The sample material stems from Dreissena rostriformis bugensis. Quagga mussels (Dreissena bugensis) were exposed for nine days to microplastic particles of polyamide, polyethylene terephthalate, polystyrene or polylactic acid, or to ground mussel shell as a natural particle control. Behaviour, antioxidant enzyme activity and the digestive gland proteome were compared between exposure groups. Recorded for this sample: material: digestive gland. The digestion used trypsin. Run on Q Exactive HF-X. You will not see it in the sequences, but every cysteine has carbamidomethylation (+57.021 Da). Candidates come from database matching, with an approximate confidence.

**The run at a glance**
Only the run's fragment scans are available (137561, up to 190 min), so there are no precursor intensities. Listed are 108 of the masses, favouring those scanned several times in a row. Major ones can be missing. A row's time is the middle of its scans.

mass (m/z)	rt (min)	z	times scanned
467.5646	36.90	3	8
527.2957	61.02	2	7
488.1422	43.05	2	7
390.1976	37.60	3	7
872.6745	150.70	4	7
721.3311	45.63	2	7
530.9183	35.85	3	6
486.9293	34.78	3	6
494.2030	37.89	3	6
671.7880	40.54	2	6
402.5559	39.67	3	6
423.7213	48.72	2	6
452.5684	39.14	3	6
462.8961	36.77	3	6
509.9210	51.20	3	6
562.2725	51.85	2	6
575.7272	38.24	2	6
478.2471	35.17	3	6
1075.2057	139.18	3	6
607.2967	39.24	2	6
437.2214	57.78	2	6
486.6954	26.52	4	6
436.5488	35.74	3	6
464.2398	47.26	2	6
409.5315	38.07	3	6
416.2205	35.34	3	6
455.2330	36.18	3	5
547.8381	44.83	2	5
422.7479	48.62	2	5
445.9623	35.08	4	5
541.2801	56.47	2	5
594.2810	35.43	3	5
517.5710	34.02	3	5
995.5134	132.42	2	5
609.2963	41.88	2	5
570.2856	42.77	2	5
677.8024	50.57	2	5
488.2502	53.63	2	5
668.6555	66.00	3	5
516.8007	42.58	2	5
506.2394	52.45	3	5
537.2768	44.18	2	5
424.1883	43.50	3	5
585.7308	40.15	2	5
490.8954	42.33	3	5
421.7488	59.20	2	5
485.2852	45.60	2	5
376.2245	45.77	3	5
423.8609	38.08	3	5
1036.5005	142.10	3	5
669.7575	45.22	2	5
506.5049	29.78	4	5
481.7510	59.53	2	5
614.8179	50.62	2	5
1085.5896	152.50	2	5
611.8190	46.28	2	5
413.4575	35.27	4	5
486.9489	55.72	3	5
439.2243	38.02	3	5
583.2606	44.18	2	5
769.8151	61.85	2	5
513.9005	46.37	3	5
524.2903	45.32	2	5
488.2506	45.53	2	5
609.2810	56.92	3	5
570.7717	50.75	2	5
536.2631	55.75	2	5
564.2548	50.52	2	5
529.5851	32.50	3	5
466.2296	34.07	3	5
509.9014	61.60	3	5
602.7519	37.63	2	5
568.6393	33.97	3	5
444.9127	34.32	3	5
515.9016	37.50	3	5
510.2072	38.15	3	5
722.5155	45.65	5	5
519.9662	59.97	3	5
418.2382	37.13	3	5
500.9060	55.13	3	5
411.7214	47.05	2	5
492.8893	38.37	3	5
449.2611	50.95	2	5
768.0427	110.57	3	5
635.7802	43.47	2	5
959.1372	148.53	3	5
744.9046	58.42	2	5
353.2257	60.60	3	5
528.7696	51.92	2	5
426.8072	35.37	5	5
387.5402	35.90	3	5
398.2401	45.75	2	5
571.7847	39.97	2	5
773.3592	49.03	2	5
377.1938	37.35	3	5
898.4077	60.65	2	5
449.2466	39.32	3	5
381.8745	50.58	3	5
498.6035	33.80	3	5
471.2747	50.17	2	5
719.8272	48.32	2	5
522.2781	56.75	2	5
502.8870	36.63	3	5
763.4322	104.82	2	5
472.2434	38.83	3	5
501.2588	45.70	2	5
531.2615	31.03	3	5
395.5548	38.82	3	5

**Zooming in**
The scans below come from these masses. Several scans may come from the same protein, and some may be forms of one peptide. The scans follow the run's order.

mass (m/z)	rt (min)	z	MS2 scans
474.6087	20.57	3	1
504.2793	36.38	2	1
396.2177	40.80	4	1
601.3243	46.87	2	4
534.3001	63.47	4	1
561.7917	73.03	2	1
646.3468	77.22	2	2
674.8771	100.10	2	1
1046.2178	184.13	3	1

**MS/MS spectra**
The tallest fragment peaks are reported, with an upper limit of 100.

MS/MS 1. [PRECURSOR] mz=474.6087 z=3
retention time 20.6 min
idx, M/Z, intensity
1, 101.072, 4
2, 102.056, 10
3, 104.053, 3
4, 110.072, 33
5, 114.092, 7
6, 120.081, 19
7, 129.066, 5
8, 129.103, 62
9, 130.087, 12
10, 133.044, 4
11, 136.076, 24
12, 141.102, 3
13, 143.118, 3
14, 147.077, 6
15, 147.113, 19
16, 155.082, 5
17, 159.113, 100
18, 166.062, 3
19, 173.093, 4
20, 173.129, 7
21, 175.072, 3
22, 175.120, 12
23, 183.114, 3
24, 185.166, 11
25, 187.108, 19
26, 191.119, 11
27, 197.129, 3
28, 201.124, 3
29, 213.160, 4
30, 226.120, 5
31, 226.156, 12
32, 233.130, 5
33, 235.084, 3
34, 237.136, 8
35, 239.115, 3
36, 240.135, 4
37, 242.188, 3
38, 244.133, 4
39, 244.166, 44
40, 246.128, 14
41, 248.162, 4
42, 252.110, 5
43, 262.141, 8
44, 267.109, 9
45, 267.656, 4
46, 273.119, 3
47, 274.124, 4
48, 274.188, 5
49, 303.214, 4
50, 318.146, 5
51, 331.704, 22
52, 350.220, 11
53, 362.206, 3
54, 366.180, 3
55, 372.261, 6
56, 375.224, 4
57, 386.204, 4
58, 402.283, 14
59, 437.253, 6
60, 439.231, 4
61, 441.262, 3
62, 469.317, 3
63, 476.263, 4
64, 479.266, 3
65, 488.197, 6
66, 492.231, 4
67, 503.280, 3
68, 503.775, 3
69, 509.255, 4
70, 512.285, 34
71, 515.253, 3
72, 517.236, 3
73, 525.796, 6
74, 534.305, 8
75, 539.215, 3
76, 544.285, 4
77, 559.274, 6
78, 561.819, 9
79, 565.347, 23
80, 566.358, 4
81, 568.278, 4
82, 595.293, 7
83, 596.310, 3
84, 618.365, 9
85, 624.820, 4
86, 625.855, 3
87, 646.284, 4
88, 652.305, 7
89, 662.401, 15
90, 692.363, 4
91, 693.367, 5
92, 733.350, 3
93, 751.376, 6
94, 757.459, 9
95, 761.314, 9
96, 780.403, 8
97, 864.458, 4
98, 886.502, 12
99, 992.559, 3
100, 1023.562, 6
Sequence: SVIVHEGSQLKPK
Conf.: very high
Peak assignments: {"imm Q": 101.072, "imm E": 102.056, "imm H": 110.072, "y(1)-H2O": 129.103, "y(1)-NH3": 130.087, "y(1)": 147.113, "a(2)": 159.113, "b(2)": 187.108, "y(2)-H2O": 226.156, "y(2)": 244.166, "GSQ internal": 273.119, "IVH internal": 350.220, "VHE internal": 366.180, "y(3)": 372.261, "GSQL internal": 386.204, "IVHE internal": 479.266, "y(9)-H2O 2+": 503.280, "y(9)-NH3 2+": 503.775, "y(9) 2+": 512.285, "y(10) 2+": 561.819, "y(11) 2+": 618.365, "y(7)": 757.459, "y(8)": 886.502, "y(9)": 1023.562}

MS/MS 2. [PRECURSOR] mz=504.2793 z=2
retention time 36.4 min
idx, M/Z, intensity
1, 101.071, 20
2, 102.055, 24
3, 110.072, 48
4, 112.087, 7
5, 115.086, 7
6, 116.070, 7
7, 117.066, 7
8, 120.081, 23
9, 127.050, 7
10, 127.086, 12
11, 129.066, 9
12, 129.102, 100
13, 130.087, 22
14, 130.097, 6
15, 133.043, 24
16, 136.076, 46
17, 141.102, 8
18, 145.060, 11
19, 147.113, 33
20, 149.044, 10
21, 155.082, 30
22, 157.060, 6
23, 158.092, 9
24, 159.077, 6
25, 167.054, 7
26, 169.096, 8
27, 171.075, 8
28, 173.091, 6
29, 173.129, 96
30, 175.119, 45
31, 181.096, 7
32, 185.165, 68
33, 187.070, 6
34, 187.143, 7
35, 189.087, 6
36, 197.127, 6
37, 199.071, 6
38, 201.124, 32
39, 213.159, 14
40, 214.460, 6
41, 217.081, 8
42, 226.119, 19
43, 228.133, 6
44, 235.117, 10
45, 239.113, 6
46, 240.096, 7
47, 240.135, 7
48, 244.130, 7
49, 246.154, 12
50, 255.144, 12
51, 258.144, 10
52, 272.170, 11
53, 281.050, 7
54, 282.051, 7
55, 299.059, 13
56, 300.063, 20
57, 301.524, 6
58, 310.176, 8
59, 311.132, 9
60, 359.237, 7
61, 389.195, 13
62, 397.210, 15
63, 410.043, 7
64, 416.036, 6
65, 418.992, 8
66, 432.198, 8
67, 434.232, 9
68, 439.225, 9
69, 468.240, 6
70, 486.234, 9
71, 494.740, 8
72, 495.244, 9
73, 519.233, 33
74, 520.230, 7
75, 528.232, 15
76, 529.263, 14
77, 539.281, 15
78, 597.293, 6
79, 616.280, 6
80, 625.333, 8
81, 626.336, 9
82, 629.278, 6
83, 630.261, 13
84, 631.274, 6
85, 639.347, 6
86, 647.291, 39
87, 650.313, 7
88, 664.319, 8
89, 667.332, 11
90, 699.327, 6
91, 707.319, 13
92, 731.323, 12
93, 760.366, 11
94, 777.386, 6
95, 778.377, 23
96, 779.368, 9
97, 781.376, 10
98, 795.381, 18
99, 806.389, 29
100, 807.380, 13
Sequence: LVQQAASYK
Conf.: very high
Peak assignments: {"imm Q": 101.071, "y(1)-H2O": 129.102, "y(1)-NH3": 130.087, "imm Y": 136.076, "y(1)": 147.113, "a(2)": 185.165, "b(2)": 213.159, "y(2)": 310.176, "y(7)-H2O 2+": 389.195, "y(3)": 397.210, "y(8)-NH3 2+": 439.225, "y(4)": 468.240, "y(5)": 539.281, "y(6)-NH3": 650.313, "y(7)-H2O": 777.386, "y(7)-NH3": 778.377}

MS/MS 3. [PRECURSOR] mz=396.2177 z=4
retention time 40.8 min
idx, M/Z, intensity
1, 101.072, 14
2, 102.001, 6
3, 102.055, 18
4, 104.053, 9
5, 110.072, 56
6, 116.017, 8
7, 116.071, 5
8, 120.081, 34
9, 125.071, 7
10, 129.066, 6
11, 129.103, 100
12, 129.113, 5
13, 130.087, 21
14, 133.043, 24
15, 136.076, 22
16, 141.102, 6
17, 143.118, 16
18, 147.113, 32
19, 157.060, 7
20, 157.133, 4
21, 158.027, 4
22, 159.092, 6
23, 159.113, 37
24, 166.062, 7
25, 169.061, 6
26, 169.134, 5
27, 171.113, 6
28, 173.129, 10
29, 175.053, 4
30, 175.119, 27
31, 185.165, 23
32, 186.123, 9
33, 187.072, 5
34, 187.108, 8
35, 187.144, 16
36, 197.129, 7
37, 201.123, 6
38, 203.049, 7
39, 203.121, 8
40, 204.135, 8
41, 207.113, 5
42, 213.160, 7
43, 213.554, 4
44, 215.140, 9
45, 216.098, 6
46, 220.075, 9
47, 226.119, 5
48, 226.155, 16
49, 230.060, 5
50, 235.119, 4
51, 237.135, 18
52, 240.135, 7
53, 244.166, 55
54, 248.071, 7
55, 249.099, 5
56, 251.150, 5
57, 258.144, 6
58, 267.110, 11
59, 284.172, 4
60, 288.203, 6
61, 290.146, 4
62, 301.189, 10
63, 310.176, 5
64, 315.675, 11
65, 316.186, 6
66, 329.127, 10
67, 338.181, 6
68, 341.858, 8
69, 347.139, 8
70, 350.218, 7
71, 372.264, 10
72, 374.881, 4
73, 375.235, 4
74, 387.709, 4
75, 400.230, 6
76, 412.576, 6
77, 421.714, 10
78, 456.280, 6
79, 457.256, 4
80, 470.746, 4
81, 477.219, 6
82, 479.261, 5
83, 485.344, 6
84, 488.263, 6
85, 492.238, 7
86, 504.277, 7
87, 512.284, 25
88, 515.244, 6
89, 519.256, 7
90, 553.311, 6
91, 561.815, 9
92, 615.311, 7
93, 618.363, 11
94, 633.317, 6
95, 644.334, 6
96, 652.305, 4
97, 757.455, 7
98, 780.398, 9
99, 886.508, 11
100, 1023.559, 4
Relative to scan 1, the neutral mass is about 160.04 Da heavier. Recurring here: that scan's y(2), y(3), y(7), y(8), y(9), y(9) 2+, y(10) 2+ and y(11) 2+. Shifted by that mass: that scan's b(2) to 347.139 (b(3) here).
Sequence: CSVIVHEGSQLKPK
Conf.: very high
Peak assignments: {"imm Q": 101.072, "imm E": 102.055, "imm H": 110.072, "y(1)-H2O": 129.103, "y(1)-NH3": 130.087, "a(1)": 133.043, "y(1)": 147.113, "a(2)": 220.075, "y(2)-H2O": 226.155, "b(2)-H2O": 230.060, "y(2)": 244.166, "b(2)": 248.071, "b(3)-H2O": 329.127, "y(9) 3+": 341.858, "b(3)": 347.139, "IVH internal": 350.218, "y(3)": 372.264, "y(10) 3+": 374.881, "y(11) 3+": 412.576, "IVHE internal": 479.261, "y(4)": 485.344, "y(9) 2+": 512.284, "y(10) 2+": 561.815, "y(11) 2+": 618.363, "y(7)": 757.455, "y(8)": 886.508, "y(9)": 1023.559}

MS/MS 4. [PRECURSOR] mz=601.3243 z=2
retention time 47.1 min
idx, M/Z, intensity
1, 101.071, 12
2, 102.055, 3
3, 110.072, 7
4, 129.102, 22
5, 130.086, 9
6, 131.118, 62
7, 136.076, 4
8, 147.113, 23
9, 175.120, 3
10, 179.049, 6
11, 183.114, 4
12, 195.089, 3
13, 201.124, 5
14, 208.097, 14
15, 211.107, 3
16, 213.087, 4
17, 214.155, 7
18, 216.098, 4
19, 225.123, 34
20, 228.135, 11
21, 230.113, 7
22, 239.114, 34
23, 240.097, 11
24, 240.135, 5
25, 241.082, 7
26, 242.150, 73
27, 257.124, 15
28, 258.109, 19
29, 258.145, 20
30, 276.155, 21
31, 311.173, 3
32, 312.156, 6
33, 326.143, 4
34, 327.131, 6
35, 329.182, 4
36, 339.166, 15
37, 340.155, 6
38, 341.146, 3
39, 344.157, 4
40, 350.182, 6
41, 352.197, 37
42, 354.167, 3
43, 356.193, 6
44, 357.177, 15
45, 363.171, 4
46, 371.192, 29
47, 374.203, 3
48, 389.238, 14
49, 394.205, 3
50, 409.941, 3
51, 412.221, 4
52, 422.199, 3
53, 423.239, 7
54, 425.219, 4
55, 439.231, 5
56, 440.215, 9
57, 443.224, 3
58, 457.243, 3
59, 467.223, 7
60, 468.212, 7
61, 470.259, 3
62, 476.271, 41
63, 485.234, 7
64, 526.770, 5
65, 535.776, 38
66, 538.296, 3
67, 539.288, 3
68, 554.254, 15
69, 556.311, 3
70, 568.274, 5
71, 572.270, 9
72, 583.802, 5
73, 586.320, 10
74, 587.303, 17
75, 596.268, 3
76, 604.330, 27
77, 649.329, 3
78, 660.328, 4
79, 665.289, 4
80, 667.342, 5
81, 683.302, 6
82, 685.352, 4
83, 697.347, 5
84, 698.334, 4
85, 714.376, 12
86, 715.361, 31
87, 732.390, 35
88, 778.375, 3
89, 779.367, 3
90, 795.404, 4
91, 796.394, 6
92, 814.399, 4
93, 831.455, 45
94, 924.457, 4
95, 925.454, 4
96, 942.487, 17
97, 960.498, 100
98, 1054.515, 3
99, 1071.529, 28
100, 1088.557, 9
Sequence: IQEVQQSIEK
Conf.: very high
Peak assignments: {"imm Q": 101.071, "imm E": 102.055, "y(1)-H2O": 129.102, "y(1)-NH3": 130.086, "y(1)": 147.113, "SI-H2O internal": 183.114, "SI internal": 201.124, "a(2)": 214.155, "QS internal": 216.098, "b(2)-NH3": 225.123, "VQ internal": 228.135, "QE-CO internal": 230.113, "QE-H2O internal": 240.097, "b(2)": 242.150, "QQ internal": 257.124, "QE internal": 258.109, "y(2)-H2O": 258.145, "y(2)": 276.155, "QSI-H2O internal": 311.173, "QQS-H2O internal": 326.143, "QSI internal": 329.182, "QEV-H2O internal": 339.166, "QQS internal": 344.157, "b(3)-NH3": 354.167, "VQQ internal": 356.193, "QEV internal": 357.177, "b(3)": 371.192, "y(3)": 389.238, "VQQS internal": 443.224, "QQSI internal": 457.243, "b(4)": 470.259, "y(4)": 476.271, "QEVQ internal": 485.234, "y(9)-H2O 2+": 535.776, "y(5)-H2O": 586.320, "y(5)-NH3": 587.303, "y(5)": 604.330, "y(6)-H2O": 714.376, "y(6)-NH3": 715.361, "y(6)": 732.390, "b(7)-H2O": 795.404, "y(7)": 831.455, "y(8)-H2O": 942.487, "y(8)": 960.498, "y(9)-NH3": 1071.529, "y(9)": 1088.557}

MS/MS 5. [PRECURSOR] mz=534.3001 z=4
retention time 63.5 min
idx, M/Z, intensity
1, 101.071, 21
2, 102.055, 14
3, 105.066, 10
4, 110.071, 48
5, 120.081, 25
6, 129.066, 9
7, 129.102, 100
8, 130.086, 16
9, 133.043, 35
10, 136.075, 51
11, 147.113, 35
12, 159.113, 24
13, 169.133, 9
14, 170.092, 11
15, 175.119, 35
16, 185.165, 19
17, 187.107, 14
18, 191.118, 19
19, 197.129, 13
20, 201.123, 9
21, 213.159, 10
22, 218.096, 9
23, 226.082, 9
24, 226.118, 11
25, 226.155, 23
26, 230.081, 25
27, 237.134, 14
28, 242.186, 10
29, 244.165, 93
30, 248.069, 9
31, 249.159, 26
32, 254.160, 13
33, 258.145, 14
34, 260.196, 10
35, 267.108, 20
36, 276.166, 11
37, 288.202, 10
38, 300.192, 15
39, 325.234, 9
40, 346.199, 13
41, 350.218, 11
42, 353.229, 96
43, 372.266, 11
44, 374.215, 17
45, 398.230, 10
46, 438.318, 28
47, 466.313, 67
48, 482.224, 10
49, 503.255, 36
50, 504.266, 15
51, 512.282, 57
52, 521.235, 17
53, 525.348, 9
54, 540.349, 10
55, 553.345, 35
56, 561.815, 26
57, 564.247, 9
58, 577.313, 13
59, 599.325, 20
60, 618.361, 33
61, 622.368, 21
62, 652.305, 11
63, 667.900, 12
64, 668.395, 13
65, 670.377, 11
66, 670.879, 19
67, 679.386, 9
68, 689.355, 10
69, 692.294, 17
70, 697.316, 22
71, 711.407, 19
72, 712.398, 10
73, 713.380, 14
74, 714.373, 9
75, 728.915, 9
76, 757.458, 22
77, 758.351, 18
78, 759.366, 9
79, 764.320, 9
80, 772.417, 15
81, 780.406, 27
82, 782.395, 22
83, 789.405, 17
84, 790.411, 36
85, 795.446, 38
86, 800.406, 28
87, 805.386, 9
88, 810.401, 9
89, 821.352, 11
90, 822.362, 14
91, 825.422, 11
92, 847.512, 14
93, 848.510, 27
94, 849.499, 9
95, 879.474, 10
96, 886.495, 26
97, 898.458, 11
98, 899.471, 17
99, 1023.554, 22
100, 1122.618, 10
Against scan 3, the neutral mass is about 552.33 Da heavier. Shared peaks include that scan's y(1), y(2), y(7), y(8), y(9), y(9) 2+, y(10) 2+ and y(11) 2+. Shifted by that mass: that scan's b(2) to 800.406 (b(7) here), b(3) to 899.471 (b(8) here).
Sequence: RPVISCSVIVHEGSQLKPK
Conf.: very high
Peak assignments: {"imm Q": 101.071, "imm E": 102.055, "imm H": 110.071, "y(1)-H2O": 129.102, "y(1)-NH3": 130.086, "imm C(cam)": 133.043, "y(1)": 147.113, "y(2)-H2O": 226.155, "b(2)-NH3": 237.134, "y(2)": 244.165, "b(2)": 254.160, "VIS internal": 300.192, "a(3)": 325.234, "IVH internal": 350.218, "b(3)": 353.229, "a(4)": 438.318, "b(4)": 466.313, "y(9) 2+": 512.282, "a(5)": 525.348, "b(5)": 553.345, "y(10) 2+": 561.815, "y(11) 2+": 618.361, "y(13) 2+": 711.407, "b(6)": 713.380, "y(7)": 757.458, "a(7)": 772.417, "b(7)-H2O": 782.395, "b(7)": 800.406, "b(15) 2+": 825.422, "y(8)": 886.495, "b(8)": 899.471, "y(9)": 1023.554, "y(10)": 1122.618}

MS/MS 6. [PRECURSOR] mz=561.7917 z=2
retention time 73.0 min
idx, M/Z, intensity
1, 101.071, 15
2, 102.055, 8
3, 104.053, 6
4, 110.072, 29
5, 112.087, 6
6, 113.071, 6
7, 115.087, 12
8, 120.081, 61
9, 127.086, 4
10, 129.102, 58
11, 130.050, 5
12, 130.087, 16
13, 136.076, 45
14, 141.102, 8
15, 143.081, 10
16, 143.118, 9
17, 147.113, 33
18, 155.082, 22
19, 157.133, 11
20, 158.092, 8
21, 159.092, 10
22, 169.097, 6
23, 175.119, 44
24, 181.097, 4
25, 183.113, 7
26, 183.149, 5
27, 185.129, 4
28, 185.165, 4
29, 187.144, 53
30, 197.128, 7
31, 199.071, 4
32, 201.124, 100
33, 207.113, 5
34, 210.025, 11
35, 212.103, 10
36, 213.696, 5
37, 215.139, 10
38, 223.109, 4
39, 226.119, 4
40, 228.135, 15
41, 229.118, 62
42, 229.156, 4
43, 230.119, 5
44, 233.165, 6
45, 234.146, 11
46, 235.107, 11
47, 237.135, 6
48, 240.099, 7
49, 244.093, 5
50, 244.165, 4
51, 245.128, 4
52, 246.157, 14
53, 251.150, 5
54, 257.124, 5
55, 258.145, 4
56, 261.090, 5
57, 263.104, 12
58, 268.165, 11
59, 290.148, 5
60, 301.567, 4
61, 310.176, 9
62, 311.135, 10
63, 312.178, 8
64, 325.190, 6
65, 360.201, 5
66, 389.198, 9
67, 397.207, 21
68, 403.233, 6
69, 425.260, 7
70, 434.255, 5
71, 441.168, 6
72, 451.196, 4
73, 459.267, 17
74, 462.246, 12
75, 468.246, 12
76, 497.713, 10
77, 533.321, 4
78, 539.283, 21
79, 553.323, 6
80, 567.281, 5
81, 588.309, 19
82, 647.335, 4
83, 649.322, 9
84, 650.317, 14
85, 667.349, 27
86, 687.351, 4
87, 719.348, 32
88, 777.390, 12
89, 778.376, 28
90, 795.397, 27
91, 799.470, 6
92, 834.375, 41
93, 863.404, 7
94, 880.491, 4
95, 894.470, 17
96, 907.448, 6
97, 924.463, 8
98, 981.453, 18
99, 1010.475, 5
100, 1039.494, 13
Compared with scan 2, this peptide measures about 115.02 Da heavier. Recurring here: that scan's y(1), y(2), y(3), y(4) and y(5).
Sequence: DLVQQAASYK
Conf.: very high
Peak assignments: {"imm Q": 101.071, "y(1)-H2O": 129.102, "y(1)-NH3": 130.087, "imm Y": 136.076, "y(1)": 147.113, "a(2)": 201.124, "b(2)": 229.118, "y(2)": 310.176, "y(7)-H2O 2+": 389.198, "y(3)": 397.207, "y(4)": 468.246, "y(5)": 539.283, "b(5)-NH3": 567.281, "y(6)-H2O": 649.322, "y(6)-NH3": 650.317, "y(6)": 667.349, "y(7)-H2O": 777.390, "y(7)-NH3": 778.376, "y(7)": 795.397, "y(8)": 894.470}

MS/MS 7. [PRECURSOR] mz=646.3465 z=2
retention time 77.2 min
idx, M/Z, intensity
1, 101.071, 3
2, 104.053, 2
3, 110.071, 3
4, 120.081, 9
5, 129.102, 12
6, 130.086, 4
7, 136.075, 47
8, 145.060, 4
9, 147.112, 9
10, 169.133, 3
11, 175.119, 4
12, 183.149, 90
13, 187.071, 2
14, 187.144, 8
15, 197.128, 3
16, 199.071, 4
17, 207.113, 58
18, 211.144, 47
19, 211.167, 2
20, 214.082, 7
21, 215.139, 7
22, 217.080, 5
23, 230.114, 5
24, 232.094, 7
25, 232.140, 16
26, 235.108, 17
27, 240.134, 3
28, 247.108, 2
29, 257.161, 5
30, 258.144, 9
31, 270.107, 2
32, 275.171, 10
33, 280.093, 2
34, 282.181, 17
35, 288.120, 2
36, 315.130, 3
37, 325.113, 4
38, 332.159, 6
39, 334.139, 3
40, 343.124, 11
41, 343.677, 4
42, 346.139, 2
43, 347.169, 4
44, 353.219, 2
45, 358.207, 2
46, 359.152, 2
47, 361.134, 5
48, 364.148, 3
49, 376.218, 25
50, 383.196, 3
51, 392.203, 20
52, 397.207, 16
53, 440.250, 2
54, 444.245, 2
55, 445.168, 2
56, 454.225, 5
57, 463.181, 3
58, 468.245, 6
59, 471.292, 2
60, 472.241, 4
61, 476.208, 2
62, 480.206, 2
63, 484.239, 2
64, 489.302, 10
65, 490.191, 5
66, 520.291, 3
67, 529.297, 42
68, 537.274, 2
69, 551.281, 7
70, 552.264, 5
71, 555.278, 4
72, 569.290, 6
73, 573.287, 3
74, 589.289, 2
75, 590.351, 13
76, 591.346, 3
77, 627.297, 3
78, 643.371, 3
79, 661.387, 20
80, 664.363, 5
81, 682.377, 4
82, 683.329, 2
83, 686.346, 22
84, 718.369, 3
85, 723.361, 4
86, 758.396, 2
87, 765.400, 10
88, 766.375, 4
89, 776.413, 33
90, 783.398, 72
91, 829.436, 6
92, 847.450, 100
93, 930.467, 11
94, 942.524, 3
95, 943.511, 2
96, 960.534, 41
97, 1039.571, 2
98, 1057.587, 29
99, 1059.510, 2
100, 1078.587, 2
Sequence: AYPLADATLTQK
Conf.: very high
Peak assignments: {"imm Q": 101.071, "y(1)-H2O": 129.102, "y(1)-NH3": 130.086, "imm Y": 136.075, "y(1)": 147.112, "PL-CO internal": 183.149, "AD internal": 187.071, "TL-CO internal": 187.144, "TL-H2O internal": 197.128, "a(2)": 207.113, "PL internal": 211.144, "TL internal": 215.139, "TQ internal": 230.114, "b(2)": 235.108, "y(2)-H2O": 257.161, "y(2)-NH3": 258.144, "DAT-H2O internal": 270.107, "y(2)": 275.171, "PLA internal": 282.181, "DAT internal": 288.120, "b(3)": 332.159, "y(3)-H2O": 358.207, "ADAT internal": 359.152, "y(3)": 376.218, "PLAD internal": 397.207, "TLTQ internal": 444.245, "PLADA internal": 468.245, "y(4)-H2O": 471.292, "y(4)": 489.302, "y(10)-H2O 2+": 520.291, "y(10) 2+": 529.297, "PLADAT internal": 569.290, "y(5)": 590.351, "y(6)-H2O": 643.371, "y(6)": 661.387, "y(7)-H2O": 758.396, "y(7)": 776.413, "y(8)-H2O": 829.436, "y(8)": 847.450, "y(9)-H2O": 942.524, "y(9)-NH3": 943.511, "y(9)": 960.534, "y(10)-H2O": 1039.571, "y(10)": 1057.587}

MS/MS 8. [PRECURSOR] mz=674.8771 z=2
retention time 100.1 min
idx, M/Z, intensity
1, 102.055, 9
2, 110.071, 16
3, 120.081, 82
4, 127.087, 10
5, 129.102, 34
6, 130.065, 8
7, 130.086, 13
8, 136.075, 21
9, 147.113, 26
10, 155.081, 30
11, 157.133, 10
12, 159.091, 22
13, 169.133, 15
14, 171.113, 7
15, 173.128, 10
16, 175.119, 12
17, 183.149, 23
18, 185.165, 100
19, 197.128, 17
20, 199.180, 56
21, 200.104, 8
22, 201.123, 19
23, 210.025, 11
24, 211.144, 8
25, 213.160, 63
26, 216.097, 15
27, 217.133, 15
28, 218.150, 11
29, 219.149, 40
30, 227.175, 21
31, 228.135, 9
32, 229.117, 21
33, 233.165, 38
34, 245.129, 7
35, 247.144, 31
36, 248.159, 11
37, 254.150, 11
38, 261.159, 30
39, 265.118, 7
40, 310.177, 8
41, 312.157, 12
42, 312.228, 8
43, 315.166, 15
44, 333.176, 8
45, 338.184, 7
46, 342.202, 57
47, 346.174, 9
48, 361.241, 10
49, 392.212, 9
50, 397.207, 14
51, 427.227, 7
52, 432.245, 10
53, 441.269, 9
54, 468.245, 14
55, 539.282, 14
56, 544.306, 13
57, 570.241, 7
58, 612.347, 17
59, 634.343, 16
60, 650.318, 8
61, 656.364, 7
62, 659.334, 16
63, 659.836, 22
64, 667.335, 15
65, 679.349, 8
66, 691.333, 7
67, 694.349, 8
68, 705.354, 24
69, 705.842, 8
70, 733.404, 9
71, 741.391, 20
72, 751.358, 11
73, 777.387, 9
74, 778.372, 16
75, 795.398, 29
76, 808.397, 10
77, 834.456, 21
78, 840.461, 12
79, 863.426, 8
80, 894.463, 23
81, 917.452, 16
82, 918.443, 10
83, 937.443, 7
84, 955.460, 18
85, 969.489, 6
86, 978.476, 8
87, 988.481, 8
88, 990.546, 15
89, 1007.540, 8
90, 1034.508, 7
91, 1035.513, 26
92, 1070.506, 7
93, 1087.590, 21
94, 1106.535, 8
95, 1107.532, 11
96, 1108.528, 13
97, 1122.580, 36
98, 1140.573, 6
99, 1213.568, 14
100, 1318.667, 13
Relative to scan 6, the neutral mass is about 226.17 Da heavier. The peaks in common include that scan's y(1), y(2), y(3), y(4), y(5), y(6), y(7) and y(8).
Sequence: ILDLVQQAASYK
Conf.: very high
Peak assignments: {"y(1)-H2O": 129.102, "y(1)-NH3": 130.086, "imm Y": 136.075, "y(1)": 147.113, "a(2)": 199.180, "b(2)": 227.175, "y(2)": 310.177, "b(3)": 342.202, "y(3)": 397.207, "VQQA internal": 427.227, "LDLV internal": 441.269, "y(4)": 468.245, "y(5)": 539.282, "y(6)-NH3": 650.318, "y(6)": 667.335, "y(7)-H2O": 777.387, "y(7)-NH3": 778.372, "y(7)": 795.398, "y(8)": 894.463, "y(10)": 1122.580}

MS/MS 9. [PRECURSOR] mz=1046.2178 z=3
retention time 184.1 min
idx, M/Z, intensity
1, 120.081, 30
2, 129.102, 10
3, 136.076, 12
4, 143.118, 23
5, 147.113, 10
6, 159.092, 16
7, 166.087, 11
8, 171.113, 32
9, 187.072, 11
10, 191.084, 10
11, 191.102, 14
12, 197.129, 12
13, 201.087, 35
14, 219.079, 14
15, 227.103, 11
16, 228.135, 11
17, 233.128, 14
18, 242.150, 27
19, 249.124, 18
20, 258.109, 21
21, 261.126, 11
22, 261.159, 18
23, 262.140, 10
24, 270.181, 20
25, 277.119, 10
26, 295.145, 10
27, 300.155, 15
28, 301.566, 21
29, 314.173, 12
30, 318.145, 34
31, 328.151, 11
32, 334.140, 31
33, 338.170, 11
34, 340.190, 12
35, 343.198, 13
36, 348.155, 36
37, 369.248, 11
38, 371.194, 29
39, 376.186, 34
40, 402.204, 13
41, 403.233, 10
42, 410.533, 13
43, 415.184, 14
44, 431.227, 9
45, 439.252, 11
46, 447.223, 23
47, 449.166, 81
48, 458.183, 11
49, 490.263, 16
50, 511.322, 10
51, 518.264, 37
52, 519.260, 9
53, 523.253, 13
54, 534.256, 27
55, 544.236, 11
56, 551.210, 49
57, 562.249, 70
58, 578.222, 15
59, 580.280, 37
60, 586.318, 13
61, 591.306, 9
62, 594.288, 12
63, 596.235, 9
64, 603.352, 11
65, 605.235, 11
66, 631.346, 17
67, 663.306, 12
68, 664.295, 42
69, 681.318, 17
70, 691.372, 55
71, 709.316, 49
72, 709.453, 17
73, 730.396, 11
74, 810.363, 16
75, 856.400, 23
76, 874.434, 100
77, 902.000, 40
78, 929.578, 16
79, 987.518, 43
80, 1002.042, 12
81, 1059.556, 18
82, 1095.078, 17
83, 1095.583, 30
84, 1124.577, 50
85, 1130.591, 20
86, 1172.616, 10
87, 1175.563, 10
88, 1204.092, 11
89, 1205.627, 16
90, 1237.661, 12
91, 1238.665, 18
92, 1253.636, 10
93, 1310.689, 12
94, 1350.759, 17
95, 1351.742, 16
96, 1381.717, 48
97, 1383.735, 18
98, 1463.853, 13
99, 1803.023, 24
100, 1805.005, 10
Sequence: GIAEFIVM[Oxidation]AADAEPLEILLHLPLLCEDK
Conf.: very high
Peak assignments: {"imm F": 120.081, "y(1)-H2O": 129.102, "a(2)": 143.118, "y(1)": 147.113, "b(2)": 171.113, "b(3)": 242.150, "AAD internal": 258.109, "y(2)": 262.140, "IAE internal": 314.173, "VM[Oxidation]A internal": 318.145, "a(4)": 343.198, "AEF internal": 348.155, "b(4)": 371.194, "a(5)": 490.263, "b(5)": 518.264, "y(4)": 551.210, "a(6)": 603.352, "b(6)": 631.346, "y(5)": 664.295, "y(7)": 874.434, "y(15) 2+": 902.000, "y(8)": 987.518, "y(17) 2+": 1002.042, "y(18) 2+": 1059.556, "y(19) 2+": 1095.078, "y(19) 2+ iso1": 1095.583, "y(9)": 1124.577, "y(20) 2+": 1130.591, "y(21) 2+": 1204.092, "y(10)": 1237.661, "y(10) iso1": 1238.665, "y(22) 2+": 1253.636, "y(11)": 1350.759, "y(24) 2+": 1383.735, "y(12)": 1463.853, "y(15)": 1803.023}

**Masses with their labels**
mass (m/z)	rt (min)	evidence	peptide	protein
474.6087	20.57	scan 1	SVIVHEGSQLKPK	Ribosomal protein eL8/eL30/eS12/Gadd45 domain-containing protein (A0A9D4M3X6)
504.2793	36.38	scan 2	LVQQAASYK	Ribosomal protein eL8/eL30/eS12/Gadd45 domain-containing protein (A0A9D4M3X6)
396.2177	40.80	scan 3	CSVIVHEGSQLKPK	Ribosomal protein eL8/eL30/eS12/Gadd45 domain-containing protein (A0A9D4M3X6)
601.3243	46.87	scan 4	IQEVQQSIEK	Ribosomal protein eL8/eL30/eS12/Gadd45 domain-containing protein (A0A9D4M3X6)
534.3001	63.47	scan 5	RPVISCSVIVHEGSQLKPK	Ribosomal protein eL8/eL30/eS12/Gadd45 domain-containing protein (A0A9D4M3X6)
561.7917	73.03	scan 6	DLVQQAASYK	Ribosomal protein eL8/eL30/eS12/Gadd45 domain-containing protein (A0A9D4M3X6)
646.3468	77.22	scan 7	AYPLADATLTQK	Ribosomal protein eL8/eL30/eS12/Gadd45 domain-containing protein (A0A9D4M3X6)
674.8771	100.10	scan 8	ILDLVQQAASYK	Ribosomal protein eL8/eL30/eS12/Gadd45 domain-containing protein (A0A9D4M3X6)
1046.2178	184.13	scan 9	GIAEFIVM[Oxidation]AADAEPLEILLHLPLLCEDK	Ribosomal protein eL8/eL30/eS12/Gadd45 domain-containing protein (A0A9D4M3X6)

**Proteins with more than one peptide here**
- Scans 1, 2, 3, 4, 5, 6, 7, 8 and 9: 9 peptides of Ribosomal protein eL8/eL30/eS12/Gadd45 domain-containing protein (DPMN_032528, A0A9D4M3X6, Dreissena polymorpha). These scans cover residues 9-32, 48-75 and 96-124 of its 127 residues.